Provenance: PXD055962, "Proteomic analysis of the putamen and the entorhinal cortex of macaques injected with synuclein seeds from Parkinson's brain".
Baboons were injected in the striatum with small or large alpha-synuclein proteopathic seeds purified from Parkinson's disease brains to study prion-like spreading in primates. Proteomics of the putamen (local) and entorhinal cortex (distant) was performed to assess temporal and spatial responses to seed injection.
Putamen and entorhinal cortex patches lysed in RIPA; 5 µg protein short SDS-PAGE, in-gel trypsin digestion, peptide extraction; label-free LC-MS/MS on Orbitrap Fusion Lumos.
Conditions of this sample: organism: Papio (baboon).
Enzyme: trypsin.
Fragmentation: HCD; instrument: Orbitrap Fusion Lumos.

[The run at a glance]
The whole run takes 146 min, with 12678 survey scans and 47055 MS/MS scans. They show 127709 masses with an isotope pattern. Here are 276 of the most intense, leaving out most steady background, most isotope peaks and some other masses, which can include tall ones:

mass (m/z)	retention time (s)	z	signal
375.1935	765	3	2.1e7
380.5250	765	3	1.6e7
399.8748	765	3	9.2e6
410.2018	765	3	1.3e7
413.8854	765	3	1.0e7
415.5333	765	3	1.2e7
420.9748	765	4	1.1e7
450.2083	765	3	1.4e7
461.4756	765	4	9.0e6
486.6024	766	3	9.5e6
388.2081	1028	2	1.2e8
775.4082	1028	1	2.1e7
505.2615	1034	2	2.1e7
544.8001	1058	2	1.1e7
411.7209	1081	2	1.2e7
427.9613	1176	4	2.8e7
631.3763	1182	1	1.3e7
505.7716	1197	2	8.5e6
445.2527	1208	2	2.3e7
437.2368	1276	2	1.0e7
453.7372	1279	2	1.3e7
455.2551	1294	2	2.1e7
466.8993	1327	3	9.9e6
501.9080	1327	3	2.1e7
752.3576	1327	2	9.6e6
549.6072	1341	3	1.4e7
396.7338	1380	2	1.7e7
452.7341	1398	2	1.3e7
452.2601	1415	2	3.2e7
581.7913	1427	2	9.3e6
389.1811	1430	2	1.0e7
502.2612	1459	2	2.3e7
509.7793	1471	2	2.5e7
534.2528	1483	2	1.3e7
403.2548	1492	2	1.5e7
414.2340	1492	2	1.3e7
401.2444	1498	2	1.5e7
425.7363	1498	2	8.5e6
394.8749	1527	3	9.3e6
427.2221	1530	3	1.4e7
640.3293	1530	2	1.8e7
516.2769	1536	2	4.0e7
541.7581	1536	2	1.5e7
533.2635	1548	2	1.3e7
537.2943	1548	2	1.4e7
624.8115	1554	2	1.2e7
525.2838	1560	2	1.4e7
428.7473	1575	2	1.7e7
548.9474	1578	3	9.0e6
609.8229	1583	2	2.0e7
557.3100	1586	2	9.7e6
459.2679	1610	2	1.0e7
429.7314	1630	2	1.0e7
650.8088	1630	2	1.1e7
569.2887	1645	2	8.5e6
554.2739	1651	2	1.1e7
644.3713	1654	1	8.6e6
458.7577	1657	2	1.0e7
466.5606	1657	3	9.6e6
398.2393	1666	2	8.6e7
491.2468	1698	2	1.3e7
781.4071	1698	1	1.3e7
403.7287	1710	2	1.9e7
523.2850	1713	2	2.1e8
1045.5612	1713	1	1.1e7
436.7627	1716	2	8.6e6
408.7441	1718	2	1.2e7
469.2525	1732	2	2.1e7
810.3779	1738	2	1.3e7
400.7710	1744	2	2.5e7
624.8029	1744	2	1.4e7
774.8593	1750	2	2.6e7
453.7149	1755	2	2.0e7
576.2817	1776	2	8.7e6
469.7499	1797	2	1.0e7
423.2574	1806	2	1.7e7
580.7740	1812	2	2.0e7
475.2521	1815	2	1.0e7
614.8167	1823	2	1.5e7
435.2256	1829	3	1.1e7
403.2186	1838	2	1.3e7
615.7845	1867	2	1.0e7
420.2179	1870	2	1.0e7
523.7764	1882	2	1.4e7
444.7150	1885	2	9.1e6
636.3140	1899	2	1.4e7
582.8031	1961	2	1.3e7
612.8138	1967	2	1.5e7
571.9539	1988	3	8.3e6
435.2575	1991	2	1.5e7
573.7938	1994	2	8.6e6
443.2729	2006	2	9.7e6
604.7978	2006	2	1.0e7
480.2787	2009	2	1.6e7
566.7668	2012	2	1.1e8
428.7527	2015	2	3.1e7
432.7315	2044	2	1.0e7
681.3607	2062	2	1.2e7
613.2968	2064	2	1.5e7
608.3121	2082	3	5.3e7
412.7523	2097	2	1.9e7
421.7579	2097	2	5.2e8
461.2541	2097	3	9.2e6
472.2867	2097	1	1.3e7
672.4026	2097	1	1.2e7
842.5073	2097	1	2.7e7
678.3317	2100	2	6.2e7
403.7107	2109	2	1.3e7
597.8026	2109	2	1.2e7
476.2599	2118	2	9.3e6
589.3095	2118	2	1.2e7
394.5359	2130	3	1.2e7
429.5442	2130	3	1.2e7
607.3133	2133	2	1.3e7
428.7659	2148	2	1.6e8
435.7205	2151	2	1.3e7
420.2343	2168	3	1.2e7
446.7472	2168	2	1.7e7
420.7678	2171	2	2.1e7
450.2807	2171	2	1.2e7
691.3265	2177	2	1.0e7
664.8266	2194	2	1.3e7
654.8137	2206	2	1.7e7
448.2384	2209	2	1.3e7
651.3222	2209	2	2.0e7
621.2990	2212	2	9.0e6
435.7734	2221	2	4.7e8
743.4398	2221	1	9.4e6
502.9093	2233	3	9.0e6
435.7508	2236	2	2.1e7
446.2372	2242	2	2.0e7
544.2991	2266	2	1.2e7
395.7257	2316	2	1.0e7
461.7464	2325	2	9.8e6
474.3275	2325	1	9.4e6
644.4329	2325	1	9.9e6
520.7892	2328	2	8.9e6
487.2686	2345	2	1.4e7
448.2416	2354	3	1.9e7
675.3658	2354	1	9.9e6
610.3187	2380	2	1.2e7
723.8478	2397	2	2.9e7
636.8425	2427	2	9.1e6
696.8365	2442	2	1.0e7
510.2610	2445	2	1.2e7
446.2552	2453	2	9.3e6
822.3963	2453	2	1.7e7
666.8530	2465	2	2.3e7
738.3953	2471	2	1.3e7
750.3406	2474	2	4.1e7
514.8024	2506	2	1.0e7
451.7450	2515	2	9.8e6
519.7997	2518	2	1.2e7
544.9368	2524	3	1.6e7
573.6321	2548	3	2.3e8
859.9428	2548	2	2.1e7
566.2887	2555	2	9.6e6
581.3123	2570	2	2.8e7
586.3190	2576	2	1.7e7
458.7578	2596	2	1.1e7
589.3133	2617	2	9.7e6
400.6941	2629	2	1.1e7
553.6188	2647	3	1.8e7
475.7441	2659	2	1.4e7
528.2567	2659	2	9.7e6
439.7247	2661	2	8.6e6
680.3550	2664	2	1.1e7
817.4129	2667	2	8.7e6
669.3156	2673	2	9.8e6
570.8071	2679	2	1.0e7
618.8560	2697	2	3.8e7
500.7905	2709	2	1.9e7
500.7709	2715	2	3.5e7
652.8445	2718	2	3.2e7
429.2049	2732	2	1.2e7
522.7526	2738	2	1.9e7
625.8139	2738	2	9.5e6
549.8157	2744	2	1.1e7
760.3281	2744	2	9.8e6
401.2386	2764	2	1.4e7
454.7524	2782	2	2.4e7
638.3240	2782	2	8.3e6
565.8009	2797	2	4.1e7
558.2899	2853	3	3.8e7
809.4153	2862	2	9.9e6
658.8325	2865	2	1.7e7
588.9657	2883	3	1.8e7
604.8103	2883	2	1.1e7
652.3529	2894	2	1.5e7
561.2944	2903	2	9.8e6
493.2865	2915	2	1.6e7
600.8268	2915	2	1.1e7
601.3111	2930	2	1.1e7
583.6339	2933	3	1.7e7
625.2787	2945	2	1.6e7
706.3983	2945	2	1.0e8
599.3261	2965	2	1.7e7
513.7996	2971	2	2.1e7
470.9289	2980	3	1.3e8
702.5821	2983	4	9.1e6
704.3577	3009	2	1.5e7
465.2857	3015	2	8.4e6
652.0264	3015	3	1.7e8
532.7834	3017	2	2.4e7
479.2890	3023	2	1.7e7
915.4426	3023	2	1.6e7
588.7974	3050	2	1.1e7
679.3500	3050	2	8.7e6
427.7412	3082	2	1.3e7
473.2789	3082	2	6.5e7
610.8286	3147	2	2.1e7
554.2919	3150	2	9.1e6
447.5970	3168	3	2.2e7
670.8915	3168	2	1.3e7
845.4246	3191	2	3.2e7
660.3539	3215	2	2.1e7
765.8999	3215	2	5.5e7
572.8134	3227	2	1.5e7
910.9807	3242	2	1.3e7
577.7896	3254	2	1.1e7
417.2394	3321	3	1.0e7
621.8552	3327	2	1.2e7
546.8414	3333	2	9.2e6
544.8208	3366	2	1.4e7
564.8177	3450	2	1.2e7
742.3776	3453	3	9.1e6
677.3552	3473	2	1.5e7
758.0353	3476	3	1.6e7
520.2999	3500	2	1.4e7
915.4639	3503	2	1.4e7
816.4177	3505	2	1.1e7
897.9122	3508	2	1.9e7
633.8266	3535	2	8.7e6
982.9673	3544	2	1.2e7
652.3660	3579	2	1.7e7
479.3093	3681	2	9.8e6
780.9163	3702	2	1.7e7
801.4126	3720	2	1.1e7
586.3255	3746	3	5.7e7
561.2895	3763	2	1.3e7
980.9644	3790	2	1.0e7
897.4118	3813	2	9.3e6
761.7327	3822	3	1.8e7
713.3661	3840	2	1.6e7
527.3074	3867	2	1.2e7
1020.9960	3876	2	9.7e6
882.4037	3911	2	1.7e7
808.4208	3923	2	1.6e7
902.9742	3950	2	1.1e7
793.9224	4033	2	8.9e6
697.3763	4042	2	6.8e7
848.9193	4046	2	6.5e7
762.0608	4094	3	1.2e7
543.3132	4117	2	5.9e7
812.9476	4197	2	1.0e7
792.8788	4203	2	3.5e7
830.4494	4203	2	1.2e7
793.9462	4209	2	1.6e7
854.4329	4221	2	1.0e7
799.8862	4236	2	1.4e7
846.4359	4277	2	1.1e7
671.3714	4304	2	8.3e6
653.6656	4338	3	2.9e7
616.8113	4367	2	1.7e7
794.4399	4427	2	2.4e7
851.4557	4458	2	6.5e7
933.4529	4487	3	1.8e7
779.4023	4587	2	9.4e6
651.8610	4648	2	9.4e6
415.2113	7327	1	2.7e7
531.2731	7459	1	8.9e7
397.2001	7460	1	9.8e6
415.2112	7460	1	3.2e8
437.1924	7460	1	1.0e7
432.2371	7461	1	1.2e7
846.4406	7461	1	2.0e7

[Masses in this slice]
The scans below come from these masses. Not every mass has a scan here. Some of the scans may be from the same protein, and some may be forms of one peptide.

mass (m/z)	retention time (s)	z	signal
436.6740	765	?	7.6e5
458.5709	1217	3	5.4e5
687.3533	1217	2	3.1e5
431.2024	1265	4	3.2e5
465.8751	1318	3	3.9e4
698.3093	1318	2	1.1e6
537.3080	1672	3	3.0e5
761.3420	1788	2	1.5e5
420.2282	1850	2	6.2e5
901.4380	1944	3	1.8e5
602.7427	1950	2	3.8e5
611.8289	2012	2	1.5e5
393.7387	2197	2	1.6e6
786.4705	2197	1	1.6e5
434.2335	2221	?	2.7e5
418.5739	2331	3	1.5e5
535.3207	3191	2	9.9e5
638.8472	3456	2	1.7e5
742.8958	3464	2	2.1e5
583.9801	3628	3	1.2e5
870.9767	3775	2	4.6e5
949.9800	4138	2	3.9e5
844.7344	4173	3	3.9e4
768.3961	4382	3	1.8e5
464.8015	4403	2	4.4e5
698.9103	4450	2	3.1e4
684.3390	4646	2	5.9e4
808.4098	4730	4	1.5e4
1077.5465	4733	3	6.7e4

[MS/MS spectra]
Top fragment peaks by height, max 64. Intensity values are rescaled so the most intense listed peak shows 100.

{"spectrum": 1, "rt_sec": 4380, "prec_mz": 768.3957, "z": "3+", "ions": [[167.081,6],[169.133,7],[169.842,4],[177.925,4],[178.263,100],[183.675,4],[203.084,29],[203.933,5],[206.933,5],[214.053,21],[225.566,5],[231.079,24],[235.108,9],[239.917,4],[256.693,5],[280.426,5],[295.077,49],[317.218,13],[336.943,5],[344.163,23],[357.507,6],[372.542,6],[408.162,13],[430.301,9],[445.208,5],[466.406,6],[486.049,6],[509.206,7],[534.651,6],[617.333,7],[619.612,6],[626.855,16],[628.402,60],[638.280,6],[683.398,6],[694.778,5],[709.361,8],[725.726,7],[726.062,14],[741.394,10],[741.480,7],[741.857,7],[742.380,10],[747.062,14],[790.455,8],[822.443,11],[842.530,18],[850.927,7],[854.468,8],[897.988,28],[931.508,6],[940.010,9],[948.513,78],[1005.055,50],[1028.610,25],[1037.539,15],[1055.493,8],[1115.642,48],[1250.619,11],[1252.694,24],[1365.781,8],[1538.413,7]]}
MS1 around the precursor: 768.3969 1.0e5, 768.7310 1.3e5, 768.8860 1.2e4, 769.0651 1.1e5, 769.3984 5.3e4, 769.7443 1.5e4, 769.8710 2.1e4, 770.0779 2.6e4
Suggested sequence: M[+15.9949]M[+15.9949]ITSQDVLHSWTIPTLGLK
Conf.: 99%
Marked peaks:
231.079 → b2-CH4SO
295.077 → b2
317.218 → y3
344.163 → b3-CH4SO
408.162 → b3
430.301 → y4
445.208 → b4-CH4SO
509.206 → b4
626.855 → y11^2+
628.402 → y6
638.280 → b11^2+
683.398 → y12^2+
741.480 → y7
747.062 → prec-CH4SO^3+
842.530 → y8
854.468 → y15^2+
897.988 → y16^2+
940.010 → y17-NH3^2+
948.513 → y17^2+
1005.055 → y18^2+
1028.610 → y9
1115.642 → y10
1252.694 → y11
1365.781 → y12

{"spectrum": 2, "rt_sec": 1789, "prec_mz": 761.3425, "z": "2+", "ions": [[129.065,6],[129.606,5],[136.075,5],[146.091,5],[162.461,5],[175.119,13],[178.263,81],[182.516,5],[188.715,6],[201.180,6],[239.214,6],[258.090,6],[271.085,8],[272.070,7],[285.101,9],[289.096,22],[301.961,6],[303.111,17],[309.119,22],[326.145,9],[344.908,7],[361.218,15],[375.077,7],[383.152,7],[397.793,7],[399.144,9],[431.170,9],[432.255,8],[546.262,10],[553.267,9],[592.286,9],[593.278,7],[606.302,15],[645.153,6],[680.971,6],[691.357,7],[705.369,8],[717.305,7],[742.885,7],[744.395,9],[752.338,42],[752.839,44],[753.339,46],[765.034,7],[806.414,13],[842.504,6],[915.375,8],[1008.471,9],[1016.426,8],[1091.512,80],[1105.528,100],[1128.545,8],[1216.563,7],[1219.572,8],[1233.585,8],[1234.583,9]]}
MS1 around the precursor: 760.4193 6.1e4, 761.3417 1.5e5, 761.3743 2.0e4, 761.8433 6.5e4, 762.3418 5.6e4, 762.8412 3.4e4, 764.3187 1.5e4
Suggested sequence: QC[+57.0215]QPSDTVC[+71.0371]ASVR
Conf.: 90%
Marked peaks:
175.119 → y1
271.085 → b2-H2O
272.070 → b2-NH3
289.096 → b2
361.218 → y3
399.144 → b3-H2O
432.255 → y4
553.267 → y10^2+
606.302 → y5
705.369 → y6
752.338 → prec-H2O^2+
752.839 → prec-H2O^2+ isotope
753.339 → prec-H2O^2+ 2nd isotope
806.414 → y7
1008.471 → y9
1105.528 → y10
1216.563 → y11-NH3
1233.585 → y11
1234.583 → y11 isotope

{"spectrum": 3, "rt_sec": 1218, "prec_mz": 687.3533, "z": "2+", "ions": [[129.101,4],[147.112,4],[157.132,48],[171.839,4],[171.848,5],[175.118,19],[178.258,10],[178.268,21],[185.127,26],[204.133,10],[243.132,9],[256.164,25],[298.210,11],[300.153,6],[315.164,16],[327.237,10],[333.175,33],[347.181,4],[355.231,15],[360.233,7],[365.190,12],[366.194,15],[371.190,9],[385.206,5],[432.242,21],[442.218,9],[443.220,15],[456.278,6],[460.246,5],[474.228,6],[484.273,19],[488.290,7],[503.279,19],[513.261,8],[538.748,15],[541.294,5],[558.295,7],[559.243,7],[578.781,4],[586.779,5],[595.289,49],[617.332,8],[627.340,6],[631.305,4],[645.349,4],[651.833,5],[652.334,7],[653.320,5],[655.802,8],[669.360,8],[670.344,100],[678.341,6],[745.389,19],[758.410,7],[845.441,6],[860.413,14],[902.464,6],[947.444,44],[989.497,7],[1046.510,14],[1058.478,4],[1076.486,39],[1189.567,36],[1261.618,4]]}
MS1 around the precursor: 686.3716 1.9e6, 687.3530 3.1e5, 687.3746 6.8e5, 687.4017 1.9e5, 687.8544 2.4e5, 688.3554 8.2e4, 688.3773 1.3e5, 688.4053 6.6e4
Suggested sequence: AILESDQEQGRK
Conf.: 99%
Marked peaks:
129.101 → y1-H2O
147.112 → y1
157.132 → a2
185.127 → b2
298.210 → b3
360.233 → y3
474.228 → y8^2+
488.290 → y4
538.748 → y9^2+
586.779 → y10-NH3^2+
595.289 → y10^2+
617.332 → y5
651.833 → y11^2+
652.334 → y11^2+ isotope
678.341 → prec-H2O^2+
745.389 → y6
860.413 → y7
947.444 → y8
1058.478 → y9-H2O
1076.486 → y9
1189.567 → y10

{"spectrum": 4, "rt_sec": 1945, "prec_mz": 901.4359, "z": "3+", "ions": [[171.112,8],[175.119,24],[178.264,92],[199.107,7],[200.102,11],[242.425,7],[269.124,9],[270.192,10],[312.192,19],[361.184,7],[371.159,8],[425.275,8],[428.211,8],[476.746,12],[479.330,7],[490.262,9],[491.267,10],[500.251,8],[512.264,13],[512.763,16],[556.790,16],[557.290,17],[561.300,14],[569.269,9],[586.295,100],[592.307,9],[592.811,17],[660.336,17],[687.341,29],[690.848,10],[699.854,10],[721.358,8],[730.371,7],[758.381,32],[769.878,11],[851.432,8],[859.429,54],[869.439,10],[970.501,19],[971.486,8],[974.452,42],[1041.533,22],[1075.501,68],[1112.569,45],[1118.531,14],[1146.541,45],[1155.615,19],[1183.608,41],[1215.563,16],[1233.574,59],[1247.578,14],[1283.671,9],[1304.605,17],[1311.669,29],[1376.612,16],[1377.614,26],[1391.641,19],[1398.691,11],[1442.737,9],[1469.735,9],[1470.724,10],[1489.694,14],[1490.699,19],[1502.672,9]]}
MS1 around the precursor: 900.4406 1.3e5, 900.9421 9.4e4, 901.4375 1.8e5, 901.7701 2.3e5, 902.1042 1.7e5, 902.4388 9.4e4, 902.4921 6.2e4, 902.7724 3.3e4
Suggested sequence: LRAPEQSSTAAAQSASATDTATPGAADR
Conf.: 99%
Marked peaks:
175.119 → y1
200.102 → AQ internal
270.192 → b2
361.184 → y3
476.746 → b9-H2O^2+
512.264 → b10-H2O^2+
512.763 → b10-H2O^2+ isotope
556.790 → b11^2+
557.290 → b11^2+ isotope
569.269 → y6-NH3
586.295 → y6
592.307 → b12^2+
687.341 → y7
690.848 → b14-H2O^2+
699.854 → b14^2+
758.381 → y8
769.878 → b16-H2O^2+
851.432 → b8-H2O
859.429 → y9
970.501 → b9
974.452 → y10
1041.533 → b10
1075.501 → y11
1112.569 → b11
1146.541 → y12
1155.615 → a12
1183.608 → b12
1215.563 → y13-H2O
1233.574 → y13
1283.671 → a13
1304.605 → y14
1311.669 → b13
1391.641 → y15
1398.691 → b14
1469.735 → b15
1502.672 → y16-NH3
Another precursor seems to contribute: TPIIEEEQNNAANTQK [z=2] - b2 199.107, b3 312.192, b4 425.275, y4 490.262, y5 561.300

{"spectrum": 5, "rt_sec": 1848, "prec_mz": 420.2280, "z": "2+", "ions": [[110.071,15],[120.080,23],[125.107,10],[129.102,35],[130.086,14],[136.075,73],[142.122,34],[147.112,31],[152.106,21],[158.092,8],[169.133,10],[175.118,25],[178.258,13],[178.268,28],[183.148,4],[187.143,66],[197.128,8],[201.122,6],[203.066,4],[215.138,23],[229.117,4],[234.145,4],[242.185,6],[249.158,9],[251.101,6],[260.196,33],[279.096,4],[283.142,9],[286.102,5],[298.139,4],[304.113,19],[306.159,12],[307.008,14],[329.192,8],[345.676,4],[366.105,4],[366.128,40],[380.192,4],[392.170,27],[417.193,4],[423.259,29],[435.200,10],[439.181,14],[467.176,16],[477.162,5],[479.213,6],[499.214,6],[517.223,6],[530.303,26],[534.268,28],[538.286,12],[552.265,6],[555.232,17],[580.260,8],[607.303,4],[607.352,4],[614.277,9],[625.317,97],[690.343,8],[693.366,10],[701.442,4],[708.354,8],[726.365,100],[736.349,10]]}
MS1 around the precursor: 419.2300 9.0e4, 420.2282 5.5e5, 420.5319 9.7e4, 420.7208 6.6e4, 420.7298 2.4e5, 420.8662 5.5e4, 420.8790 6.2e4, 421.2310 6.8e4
Suggested sequence: LTSDYLK
Conf.: 99%
Marked peaks:
129.102 → y1-H2O
130.086 → y1-NH3
136.075 → imm(Y)
147.112 → y1
187.143 → a2
197.128 → b2-H2O
203.066 → SD internal
215.138 → b2
242.185 → y2-H2O
251.101 → DY-CO internal
260.196 → y2
279.096 → DY internal
286.102 → TSD-H2O internal
304.113 → TSD internal
366.128 → SDY internal
417.193 → b4
423.259 → y3
467.176 → TSDY internal
479.213 → SDYL internal
538.286 → y4
552.265 → a5
580.260 → b5
607.303 → y5-H2O
625.317 → y5
708.354 → y6-H2O
726.365 → y6

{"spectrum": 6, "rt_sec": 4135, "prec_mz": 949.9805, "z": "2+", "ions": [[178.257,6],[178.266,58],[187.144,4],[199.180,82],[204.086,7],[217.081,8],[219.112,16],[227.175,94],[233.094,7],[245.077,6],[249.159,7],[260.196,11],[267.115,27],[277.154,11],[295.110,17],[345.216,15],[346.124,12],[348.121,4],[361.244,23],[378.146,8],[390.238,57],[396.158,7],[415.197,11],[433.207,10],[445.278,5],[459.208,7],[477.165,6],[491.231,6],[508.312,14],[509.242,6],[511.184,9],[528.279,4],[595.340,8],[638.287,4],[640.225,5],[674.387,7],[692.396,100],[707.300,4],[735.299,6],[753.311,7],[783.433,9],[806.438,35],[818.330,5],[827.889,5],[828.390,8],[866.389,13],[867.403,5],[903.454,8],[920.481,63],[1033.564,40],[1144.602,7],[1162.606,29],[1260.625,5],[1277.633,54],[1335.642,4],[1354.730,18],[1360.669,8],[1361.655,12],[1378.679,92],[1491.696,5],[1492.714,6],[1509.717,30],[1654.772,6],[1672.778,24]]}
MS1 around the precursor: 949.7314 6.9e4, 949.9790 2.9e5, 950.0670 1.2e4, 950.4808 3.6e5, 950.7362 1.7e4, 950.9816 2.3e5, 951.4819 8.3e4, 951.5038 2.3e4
Suggested sequence: ILYMTDEINNPSFTIK
Conf.: 99%
Marked peaks:
199.180 → a2
217.081 → TD internal
227.175 → b2
233.094 → MT internal
245.077 → DE internal
249.159 → LY-CO internal
260.196 → y2
267.115 → YM-CO internal
277.154 → LY internal
295.110 → YM internal
346.124 → TDE internal
348.121 → MTD internal
361.244 → y3
378.146 → YMT-H2O internal
390.238 → b3
396.158 → YMT internal
433.207 → PSFT internal
459.208 → TDEI internal
477.165 → MTDE internal
508.312 → y4
509.242 → LYMT internal
511.184 → YMTD internal
595.340 → y5
674.387 → y6-H2O
692.396 → y6
806.438 → y7
827.889 → y14-H2O^2+
828.390 → y14-H2O^2+ isotope
866.389 → b7
903.454 → y8-NH3
920.481 → y8
1033.564 → y9
1144.602 → y10-H2O
1162.606 → y10
1277.633 → y11
1360.669 → y12-H2O
1361.655 → y12-NH3
1378.679 → y12
1509.717 → y13
1654.772 → y14-H2O
1672.778 → y14

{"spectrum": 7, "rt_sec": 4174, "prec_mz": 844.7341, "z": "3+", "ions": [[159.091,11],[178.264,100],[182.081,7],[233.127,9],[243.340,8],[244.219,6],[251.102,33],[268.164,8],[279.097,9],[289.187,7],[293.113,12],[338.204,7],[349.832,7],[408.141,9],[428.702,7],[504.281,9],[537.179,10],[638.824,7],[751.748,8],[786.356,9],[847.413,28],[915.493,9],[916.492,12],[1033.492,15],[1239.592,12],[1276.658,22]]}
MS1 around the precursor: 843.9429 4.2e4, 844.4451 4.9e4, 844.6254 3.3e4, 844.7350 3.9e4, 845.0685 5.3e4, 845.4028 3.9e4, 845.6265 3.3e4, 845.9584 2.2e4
Suggested sequence: KILAGDYEFDSPYWDDISQAAK
Conf.: 60%
Marked peaks:
159.091 → imm(W)
289.187 → y3
408.141 → DYE internal
504.281 → y5
847.413 → y8
1033.492 → y9
1239.592 → b11

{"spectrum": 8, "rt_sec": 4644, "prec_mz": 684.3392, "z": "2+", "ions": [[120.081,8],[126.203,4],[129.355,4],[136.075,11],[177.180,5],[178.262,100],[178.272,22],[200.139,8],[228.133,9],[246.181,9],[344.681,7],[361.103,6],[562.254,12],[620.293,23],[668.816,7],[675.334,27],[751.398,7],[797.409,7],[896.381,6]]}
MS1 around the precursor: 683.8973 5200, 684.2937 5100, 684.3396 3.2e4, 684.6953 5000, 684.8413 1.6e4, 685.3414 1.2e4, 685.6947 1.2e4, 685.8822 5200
Suggested sequence: QVSFTGKQGEMR
Conf.: 60%
Marked peaks:
120.081 → imm(F)
200.139 → a2
228.133 → b2
562.254 → y10-NH3^2+
620.293 → b6
675.334 → prec-H2O^2+

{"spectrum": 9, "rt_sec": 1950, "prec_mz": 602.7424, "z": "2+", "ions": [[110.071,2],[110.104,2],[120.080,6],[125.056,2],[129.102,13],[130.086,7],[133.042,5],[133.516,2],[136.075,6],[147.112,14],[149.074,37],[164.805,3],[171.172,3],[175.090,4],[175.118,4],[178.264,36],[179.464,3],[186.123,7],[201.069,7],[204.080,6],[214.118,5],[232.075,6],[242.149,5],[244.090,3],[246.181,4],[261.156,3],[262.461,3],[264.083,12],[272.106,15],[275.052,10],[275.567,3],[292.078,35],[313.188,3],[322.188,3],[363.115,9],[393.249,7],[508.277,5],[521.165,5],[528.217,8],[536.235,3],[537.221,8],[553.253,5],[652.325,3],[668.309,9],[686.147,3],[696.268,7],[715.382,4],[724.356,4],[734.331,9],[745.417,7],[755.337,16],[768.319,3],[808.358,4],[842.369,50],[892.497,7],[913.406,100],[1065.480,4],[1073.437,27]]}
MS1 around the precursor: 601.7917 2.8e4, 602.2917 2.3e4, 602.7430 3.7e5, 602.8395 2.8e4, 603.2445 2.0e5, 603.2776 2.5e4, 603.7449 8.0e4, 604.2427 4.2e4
Suggested sequence: MC[+57.0215]ASSC[+57.0215]DFVK
Conf.: 99%
Marked peaks:
120.080 → imm(F)
129.102 → y1-H2O
130.086 → y1-NH3
133.042 → imm(C(cam))
147.112 → y1
204.080 → C[+57.0215]A-CO internal
232.075 → C[+57.0215]A internal
246.181 → y2
264.083 → a2
292.078 → b2
363.115 → b3
393.249 → y3
508.277 → y4
528.217 → y9-H2O^2+
537.221 → y9^2+
668.309 → y5
755.337 → y6
842.369 → y7
913.406 → y8
1073.437 → y9

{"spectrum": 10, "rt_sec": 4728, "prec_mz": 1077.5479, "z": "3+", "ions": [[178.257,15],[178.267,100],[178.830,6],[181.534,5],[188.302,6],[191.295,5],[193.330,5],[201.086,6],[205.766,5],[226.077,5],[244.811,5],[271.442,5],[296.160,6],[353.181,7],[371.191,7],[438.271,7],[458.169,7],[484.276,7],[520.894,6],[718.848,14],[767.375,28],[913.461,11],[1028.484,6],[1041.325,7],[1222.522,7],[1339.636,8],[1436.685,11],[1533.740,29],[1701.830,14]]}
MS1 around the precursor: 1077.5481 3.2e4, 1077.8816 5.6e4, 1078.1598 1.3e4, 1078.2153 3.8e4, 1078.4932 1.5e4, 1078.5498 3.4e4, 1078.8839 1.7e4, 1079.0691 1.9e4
Suggested sequence: EALGIIGDISTATVSTPAPPPVDDSWIQHSR
Conf.: 90%
Marked peaks:
201.086 → b2
296.160 → b3-H2O
353.181 → b4-H2O
371.191 → b4
484.276 → b5
718.848 → y12^2+
767.375 → y13^2+
913.461 → y7
1028.484 → y8
1339.636 → y11
1436.685 → y12
1533.740 → y13
1701.830 → y15

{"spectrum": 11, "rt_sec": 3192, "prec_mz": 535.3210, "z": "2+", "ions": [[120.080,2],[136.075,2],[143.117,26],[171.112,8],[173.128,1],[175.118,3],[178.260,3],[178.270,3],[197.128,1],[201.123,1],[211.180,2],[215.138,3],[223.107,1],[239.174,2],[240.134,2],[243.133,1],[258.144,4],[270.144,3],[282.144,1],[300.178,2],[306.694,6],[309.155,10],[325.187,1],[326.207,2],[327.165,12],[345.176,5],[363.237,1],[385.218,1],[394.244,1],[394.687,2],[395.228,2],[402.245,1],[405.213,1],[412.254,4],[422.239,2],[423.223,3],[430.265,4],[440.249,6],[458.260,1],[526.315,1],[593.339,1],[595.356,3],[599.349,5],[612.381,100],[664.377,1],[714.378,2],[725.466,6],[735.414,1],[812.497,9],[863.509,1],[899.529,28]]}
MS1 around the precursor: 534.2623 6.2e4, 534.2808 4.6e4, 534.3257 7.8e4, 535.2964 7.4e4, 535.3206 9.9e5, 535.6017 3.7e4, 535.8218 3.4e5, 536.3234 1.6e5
Suggested sequence: GISSIPINLR
Conf.: 99%
Marked peaks:
143.117 → a2
171.112 → b2
173.128 → IS-CO internal
175.118 → y1
201.123 → IS internal
240.134 → b3-H2O
258.144 → b3
306.694 → y5^2+
325.187 → PIN internal
327.165 → b4-H2O
345.176 → b4
363.237 → y6^2+
385.218 → y3-NH3
402.245 → y3
430.265 → a5
440.249 → b5-H2O
458.260 → b5
526.315 → prec-H2O^2+
595.356 → y5-NH3
612.381 → y5
725.466 → y6
812.497 → y7
899.529 → y8

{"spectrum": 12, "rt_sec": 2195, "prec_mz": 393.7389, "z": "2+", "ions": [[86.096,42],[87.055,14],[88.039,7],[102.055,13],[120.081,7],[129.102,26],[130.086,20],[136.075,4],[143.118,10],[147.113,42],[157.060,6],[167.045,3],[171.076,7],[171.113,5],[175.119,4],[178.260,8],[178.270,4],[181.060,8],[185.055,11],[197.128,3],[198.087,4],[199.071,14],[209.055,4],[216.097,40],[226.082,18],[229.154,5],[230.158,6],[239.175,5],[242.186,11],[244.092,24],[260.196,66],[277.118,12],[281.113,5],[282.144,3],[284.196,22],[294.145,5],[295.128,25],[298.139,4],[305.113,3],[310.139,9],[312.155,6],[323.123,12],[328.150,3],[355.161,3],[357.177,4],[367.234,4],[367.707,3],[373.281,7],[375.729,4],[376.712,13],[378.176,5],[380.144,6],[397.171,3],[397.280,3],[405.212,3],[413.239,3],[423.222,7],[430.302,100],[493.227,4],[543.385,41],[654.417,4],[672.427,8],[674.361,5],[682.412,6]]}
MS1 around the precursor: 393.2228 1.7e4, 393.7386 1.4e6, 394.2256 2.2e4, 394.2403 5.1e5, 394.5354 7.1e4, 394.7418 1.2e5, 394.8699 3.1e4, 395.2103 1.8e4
Suggested sequence: NEIGILK
Conf.: 95%
Marked peaks:
86.096 → imm(L/I)
87.055 → a1
102.055 → imm(E)
129.102 → y1-H2O
130.086 → y1-NH3
143.118 → IG-CO internal
147.113 → y1
171.113 → IG internal
216.097 → a2
226.082 → b2-H2O
242.186 → y2-H2O
244.092 → b2
260.196 → y2
284.196 → IGI internal
357.177 → b3
373.281 → y3
397.171 → b4-NH3
397.280 → IGIL internal
413.239 → EIGI internal
430.302 → y4
543.385 → y5
654.417 → y6-H2O
672.427 → y6

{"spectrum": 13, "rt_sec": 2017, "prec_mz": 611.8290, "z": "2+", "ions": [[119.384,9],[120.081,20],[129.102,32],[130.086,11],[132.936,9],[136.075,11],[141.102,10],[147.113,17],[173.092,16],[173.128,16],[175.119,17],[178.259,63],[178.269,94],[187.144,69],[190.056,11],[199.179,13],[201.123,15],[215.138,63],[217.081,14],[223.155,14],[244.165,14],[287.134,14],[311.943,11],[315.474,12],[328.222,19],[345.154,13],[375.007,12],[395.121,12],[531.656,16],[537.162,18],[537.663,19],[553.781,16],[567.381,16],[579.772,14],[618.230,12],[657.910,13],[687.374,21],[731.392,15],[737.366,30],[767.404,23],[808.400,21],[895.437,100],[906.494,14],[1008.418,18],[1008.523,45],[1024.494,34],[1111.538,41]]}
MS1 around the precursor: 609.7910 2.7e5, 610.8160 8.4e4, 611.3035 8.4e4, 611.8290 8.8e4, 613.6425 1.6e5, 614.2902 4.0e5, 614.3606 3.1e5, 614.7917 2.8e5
Suggested sequence: TLISASSDTTVK
Conf.: 90%
Marked peaks:
129.102 → y1-H2O
130.086 → y1-NH3
147.113 → y1
187.144 → a2
215.138 → b2
328.222 → b3
737.366 → y7
808.400 → y8
895.437 → y9
1008.523 → y10

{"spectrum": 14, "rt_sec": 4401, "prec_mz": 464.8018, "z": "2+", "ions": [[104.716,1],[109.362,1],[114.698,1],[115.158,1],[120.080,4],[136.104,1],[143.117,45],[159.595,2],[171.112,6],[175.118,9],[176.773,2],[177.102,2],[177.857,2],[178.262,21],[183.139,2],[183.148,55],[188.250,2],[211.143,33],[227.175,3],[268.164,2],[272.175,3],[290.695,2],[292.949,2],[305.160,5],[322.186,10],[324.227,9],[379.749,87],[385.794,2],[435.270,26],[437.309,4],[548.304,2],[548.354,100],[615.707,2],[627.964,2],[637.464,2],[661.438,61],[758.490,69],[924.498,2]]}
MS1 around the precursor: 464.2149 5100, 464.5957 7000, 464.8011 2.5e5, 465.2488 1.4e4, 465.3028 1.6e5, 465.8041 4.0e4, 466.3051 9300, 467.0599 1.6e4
Suggested sequence: GLPLLLFR
Conf.: 98%
Marked peaks:
120.080 → imm(F)
143.117 → a2
171.112 → b2
175.118 → y1
183.148 → LP-CO internal
211.143 → LP internal
227.175 → LL internal
268.164 → b3
305.160 → y2-NH3
322.186 → y2
324.227 → LPL internal
379.749 → y6^2+
435.270 → y3
437.309 → LPLL internal
548.354 → y4
661.438 → y5
758.490 → y6

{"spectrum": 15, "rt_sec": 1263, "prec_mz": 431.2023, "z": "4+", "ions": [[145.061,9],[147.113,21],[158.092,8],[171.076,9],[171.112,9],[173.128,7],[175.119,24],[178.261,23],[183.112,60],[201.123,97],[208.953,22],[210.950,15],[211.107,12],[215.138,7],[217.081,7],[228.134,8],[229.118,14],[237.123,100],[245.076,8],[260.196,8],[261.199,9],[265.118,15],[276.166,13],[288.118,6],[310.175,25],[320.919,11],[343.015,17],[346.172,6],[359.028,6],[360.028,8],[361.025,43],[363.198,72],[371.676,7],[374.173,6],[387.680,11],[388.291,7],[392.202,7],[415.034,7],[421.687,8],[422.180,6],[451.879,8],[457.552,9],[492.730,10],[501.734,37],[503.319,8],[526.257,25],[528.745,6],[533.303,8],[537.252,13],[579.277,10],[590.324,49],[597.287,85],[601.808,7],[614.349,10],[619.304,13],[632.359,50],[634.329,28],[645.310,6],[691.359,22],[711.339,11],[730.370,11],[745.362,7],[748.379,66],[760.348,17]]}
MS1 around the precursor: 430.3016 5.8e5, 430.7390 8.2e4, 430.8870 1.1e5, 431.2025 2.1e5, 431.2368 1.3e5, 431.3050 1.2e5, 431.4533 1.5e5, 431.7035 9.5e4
Suggested sequence: EIENM[+15.9949]GAHLNAYTSR
Conf.: 50%
Marked peaks:
158.092 → y1-NH3
175.119 → y1
215.138 → a2
346.172 → y3-NH3
363.198 → y3
526.257 → y4
579.277 → y5-H2O
711.339 → y6

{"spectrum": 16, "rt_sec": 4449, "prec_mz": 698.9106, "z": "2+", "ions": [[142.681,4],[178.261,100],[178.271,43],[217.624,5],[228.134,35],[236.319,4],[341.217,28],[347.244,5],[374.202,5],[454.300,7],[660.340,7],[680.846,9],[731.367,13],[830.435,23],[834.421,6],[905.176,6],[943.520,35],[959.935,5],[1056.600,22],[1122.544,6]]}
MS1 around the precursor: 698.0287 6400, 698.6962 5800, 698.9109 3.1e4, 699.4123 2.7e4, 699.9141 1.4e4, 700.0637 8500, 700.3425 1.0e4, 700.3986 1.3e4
Suggested sequence: LNIIIVAEGAIDR
Conf.: 99%
Marked peaks:
228.134 → b2
341.217 → b3
454.300 → b4
731.367 → y7
830.435 → y8
943.520 → y9
1056.600 → y10

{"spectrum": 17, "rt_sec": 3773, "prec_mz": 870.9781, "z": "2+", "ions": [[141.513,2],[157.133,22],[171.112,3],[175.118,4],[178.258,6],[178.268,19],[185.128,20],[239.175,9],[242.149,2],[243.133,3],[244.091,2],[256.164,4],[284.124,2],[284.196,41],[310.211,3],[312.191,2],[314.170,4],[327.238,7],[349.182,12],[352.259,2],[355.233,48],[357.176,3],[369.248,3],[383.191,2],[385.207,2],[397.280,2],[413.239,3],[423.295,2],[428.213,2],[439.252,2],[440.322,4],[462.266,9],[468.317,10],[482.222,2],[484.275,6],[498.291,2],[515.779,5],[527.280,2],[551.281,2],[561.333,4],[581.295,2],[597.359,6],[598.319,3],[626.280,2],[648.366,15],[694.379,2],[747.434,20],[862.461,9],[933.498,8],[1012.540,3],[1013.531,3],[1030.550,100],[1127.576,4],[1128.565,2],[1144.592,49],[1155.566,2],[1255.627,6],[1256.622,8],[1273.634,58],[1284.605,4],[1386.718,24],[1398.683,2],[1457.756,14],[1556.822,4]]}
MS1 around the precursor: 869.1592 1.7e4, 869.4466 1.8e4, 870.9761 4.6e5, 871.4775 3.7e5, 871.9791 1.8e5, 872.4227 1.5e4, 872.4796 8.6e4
Suggested sequence: unidentified

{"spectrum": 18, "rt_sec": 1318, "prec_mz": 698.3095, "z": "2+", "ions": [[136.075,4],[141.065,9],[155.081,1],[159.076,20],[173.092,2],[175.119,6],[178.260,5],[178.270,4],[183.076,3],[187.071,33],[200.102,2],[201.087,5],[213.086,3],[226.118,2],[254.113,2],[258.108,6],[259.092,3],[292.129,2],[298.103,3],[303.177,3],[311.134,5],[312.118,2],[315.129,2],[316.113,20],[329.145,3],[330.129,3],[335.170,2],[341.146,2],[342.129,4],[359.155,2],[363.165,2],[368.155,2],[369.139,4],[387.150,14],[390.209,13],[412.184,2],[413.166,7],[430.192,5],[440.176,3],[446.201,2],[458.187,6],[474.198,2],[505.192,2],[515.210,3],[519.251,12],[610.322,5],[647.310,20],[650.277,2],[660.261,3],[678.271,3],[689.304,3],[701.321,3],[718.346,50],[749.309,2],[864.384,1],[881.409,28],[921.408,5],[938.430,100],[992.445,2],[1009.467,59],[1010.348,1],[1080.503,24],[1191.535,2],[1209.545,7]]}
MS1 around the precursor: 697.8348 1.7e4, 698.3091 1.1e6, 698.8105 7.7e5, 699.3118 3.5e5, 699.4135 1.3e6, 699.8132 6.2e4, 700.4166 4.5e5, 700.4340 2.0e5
Suggested sequence: GEEAAGYAQESQR
Conf.: 99%
Marked peaks:
136.075 → imm(Y)
159.076 → a2
173.092 → EA-CO internal
175.119 → y1
183.076 → EA-H2O internal
187.071 → b2
200.102 → AQ internal
201.087 → EA internal
258.108 → QE internal
259.092 → EE internal
292.129 → AGY internal
298.103 → b3-H2O
303.177 → y2
311.134 → AQE-H2O internal
312.118 → EEA-H2O internal
316.113 → b3
329.145 → AQE internal
330.129 → EEA internal
359.155 → a4
363.165 → YAQ internal
369.139 → b4-H2O
387.150 → b4
390.209 → y3
430.192 → a5
440.176 → b5-H2O
458.187 → b5
515.210 → b6
519.251 → y4
647.310 → y5
650.277 → a7
660.261 → b7-H2O
678.271 → b7
689.304 → prec-H2O^2+
701.321 → y6-NH3
718.346 → y6
749.309 → b8
864.384 → y7-NH3
881.409 → y7
921.408 → y8-NH3
938.430 → y8
992.445 → y9-NH3
1009.467 → y9
1080.503 → y10
1191.535 → y11-H2O
1209.545 → y11

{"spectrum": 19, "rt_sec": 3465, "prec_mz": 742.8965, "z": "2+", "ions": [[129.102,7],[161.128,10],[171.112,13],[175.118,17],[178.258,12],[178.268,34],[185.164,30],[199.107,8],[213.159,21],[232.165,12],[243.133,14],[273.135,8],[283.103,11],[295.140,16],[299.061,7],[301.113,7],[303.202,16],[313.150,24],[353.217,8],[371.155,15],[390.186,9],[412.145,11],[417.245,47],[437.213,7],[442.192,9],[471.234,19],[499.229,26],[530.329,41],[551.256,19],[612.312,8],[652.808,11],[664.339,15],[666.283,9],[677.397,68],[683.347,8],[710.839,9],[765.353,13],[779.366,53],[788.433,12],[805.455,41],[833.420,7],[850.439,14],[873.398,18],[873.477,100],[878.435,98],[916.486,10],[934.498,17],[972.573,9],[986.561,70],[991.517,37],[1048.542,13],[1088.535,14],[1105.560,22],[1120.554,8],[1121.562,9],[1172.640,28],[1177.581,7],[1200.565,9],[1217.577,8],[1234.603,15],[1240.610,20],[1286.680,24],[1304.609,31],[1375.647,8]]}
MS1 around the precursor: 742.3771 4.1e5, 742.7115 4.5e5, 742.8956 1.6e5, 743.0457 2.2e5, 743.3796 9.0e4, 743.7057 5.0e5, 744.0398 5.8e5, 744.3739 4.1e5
Suggested sequence: PTNWIEGTQAVLR
Conf.: 80%
Marked peaks:
171.112 → a2
175.118 → y1
199.107 → b2
295.140 → b3-H2O
313.150 → b3
471.234 → a4
499.229 → b4
612.312 → b5
873.477 → y8
986.561 → y9
1172.640 → y10
1286.680 → y11

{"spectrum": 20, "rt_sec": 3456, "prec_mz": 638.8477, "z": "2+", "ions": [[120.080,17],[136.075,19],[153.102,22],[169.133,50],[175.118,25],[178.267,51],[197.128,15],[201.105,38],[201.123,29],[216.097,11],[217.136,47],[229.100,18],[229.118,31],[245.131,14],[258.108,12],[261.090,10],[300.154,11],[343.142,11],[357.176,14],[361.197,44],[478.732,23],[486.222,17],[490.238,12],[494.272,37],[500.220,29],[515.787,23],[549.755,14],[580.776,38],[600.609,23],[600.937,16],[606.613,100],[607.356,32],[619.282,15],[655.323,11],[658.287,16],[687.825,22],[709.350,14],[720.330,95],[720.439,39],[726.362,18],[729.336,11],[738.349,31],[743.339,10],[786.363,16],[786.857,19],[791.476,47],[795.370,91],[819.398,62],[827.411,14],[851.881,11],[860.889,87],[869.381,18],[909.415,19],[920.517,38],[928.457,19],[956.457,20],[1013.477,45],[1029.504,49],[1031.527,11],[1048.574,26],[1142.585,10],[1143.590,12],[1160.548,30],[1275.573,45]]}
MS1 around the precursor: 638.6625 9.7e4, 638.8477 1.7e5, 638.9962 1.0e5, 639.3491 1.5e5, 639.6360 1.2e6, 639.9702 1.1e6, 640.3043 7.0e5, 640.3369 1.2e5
Suggested sequence: VEQEALLTAFR
Conf.: 99%
Marked peaks:
120.080 → imm(F)
175.118 → y1
201.123 → a2
229.118 → b2
357.176 → b3
486.222 → b4
494.272 → y4
515.787 → y9-H2O^2+
607.356 → y5
720.439 → y6
791.476 → y7
920.517 → y8
1048.574 → y9
Another precursor seems to contribute: VPMNTVDFGHVTEEWR [z=3] - b2 197.128, y2 361.197, y3 490.238, y4 619.282, y5 720.330, y6 819.398, y7 956.457, y8 1013.477, y9 1160.548, y10 1275.573

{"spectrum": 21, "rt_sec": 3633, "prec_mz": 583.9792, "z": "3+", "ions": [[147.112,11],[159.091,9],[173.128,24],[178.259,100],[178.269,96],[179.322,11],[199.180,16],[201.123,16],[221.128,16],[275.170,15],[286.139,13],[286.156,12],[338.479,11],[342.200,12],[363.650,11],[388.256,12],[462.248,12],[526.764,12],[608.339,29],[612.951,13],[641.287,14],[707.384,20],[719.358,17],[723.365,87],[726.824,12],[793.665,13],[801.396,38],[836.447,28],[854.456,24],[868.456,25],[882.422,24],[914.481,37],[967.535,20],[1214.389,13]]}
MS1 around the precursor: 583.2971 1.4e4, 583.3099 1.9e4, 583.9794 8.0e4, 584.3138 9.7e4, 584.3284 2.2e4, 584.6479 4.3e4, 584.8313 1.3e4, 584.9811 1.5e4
Suggested sequence: ERSLARNSILDQYGK
Conf.: 90%
Marked peaks:
147.112 → y1
286.156 → b2
342.200 → ILD internal
462.248 → y8^2+
723.365 → y6
836.447 → y7
914.481 → b8

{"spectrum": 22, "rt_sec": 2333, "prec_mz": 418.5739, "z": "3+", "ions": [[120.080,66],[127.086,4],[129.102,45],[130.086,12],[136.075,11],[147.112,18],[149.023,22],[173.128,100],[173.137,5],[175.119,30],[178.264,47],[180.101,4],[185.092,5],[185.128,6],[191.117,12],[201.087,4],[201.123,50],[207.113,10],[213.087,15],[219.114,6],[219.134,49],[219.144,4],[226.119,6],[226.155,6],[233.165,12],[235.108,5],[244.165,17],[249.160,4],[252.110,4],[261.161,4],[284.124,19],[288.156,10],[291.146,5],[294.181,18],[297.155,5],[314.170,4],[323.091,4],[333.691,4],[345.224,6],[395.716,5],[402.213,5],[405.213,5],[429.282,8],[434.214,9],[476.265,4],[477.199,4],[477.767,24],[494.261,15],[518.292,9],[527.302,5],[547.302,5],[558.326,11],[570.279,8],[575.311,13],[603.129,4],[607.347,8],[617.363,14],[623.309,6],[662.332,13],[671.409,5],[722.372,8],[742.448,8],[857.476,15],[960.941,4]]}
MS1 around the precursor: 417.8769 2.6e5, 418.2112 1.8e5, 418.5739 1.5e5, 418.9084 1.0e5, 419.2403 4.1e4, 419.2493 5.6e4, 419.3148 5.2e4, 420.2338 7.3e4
Suggested sequence: SLVPDALEGKPK
Conf.: 99%
Marked peaks:
129.102 → y1-H2O
130.086 → y1-NH3
147.112 → y1
173.128 → a2
201.123 → b2
226.155 → y2-H2O
244.165 → y2
284.124 → PDA internal
314.170 → ALE internal
429.282 → y4
477.767 → y9^2+
494.261 → b5-H2O
518.292 → y10-H2O^2+
527.302 → y10^2+
558.326 → y5
671.409 → y6
742.448 → y7
857.476 → y8

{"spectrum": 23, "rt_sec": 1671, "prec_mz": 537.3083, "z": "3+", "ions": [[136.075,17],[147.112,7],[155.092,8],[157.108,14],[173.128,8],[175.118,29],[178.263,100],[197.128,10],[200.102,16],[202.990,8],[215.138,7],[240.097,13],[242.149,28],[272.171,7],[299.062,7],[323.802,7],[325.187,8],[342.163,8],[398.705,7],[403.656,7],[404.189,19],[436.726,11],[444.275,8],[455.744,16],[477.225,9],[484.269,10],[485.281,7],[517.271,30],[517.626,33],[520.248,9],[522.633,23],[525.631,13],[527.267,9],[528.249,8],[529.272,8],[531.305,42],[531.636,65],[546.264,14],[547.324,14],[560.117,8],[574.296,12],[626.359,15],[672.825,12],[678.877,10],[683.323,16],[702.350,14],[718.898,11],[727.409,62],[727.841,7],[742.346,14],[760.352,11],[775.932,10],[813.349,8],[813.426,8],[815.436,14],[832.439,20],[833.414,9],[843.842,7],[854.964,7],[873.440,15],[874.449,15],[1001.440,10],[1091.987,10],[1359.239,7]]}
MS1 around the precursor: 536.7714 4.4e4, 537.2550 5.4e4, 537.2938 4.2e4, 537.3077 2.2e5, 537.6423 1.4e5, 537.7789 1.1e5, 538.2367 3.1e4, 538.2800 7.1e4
Suggested sequence: RPTLSAPLTRPTSGR
Conf.: 90%
Marked peaks:
157.108 → y1-H2O
175.118 → y1
484.269 → y9-NH3^2+
517.271 → y5
531.305 → prec-H2O^3+
531.636 → prec-NH3^3+
547.324 → b10^2+
626.359 → b6
678.877 → y13^2+
718.898 → y14-NH3^2+
727.409 → y14^2+
Another precursor seems to contribute: EQLQGLNDR [z=2] - y3 404.189, y5 574.296, y6 702.350, y7 815.436

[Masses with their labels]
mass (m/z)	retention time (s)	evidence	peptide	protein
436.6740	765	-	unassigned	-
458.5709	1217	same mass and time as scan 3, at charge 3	AILESDQEQGRK	Secernin 1 (A0A096MSI2)
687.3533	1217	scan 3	AILESDQEQGRK	Secernin 1 (A0A096MSI2)
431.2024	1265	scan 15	EIENM[+15.9949]GAHLNAYTSR (uncertain)	PMPCB, if the peptide is right
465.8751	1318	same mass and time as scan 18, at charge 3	GEEAAGYAQESQR	CAMKV
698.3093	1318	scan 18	GEEAAGYAQESQR	CAMKV
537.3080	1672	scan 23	RPTLSAPLTRPTSGR	DNM3
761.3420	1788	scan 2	QC[+57.0215]QPSDTVC[+71.0371]ASVR	LY6H
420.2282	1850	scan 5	LTSDYLK	HAPLN1
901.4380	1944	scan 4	LRAPEQSSTAAAQSASATDTATPGAADR	CAMKV
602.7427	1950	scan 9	MC[+57.0215]ASSC[+57.0215]DFVK	LY6H
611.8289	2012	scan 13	TLISASSDTTVK	TTC21A
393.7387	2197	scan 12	NEIGILK	CAMKV
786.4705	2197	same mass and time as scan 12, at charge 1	NEIGILK	CAMKV
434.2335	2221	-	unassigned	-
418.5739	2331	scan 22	SLVPDALEGKPK	SRR
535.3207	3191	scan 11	GISSIPINLR	DNM3
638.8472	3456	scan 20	VEQEALLTAFR	ATXN10
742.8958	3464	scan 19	PTNWIEGTQAVLR (uncertain)	NECTIN1, if the peptide is right
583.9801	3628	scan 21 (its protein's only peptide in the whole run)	ERSLARNSILDQYGK	AHCTF1 (rests on one peptide)
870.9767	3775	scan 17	unassigned	-
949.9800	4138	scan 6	ILYMTDEINNPSFTIK	MT-CO2
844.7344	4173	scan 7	KILAGDYEFDSPYWDDISQAAK (uncertain)	CAMKV, if the peptide is right
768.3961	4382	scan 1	M[+15.9949]M[+15.9949]ITSQDVLHSWTIPTLGLK	MT-CO2
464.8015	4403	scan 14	GLPLLLFR	PHGDH
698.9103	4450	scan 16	LNIIIVAEGAIDR	PFKM
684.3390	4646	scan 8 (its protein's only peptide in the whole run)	QVSFTGKQGEMR (uncertain)	SMC3, if the peptide is right (rests on one peptide)
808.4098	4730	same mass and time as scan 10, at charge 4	EALGIIGDISTATVSTPAPPPVDDSWIQHSR	DNM3
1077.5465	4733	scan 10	EALGIIGDISTATVSTPAPPPVDDSWIQHSR	DNM3

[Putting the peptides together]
- Scans 1 and 6: 2 peptides of Cytochrome c oxidase subunit 2 (MT-CO2, P68297, Papio anubis). These scans cover residues 83-98 and 152-171 of its 227 residues.
- Scans 2 and 9: 2 peptides of Lymphocyte antigen 6H (LY6H, A0A2I3LZX1, Papio anubis). These scans cover residues 65-77 and 93-102 of its 161 residues.
- Scans 4, 12 and 18: 3 peptides of CaM kinase-like vesicle-associated protein (CAMKV, A0A096NBQ4, Papio anubis). These scans cover residues 69-75, 326-353 and 454-466 of its 470 residues. Scan 7 may belong here too.
- Scans 10, 11 and 23: 3 peptides of Dynamin-3 (DNM3, A0A096MZS3, Papio anubis). These scans cover residues 114-123, 731-761 and 773-787 of its 863 residues.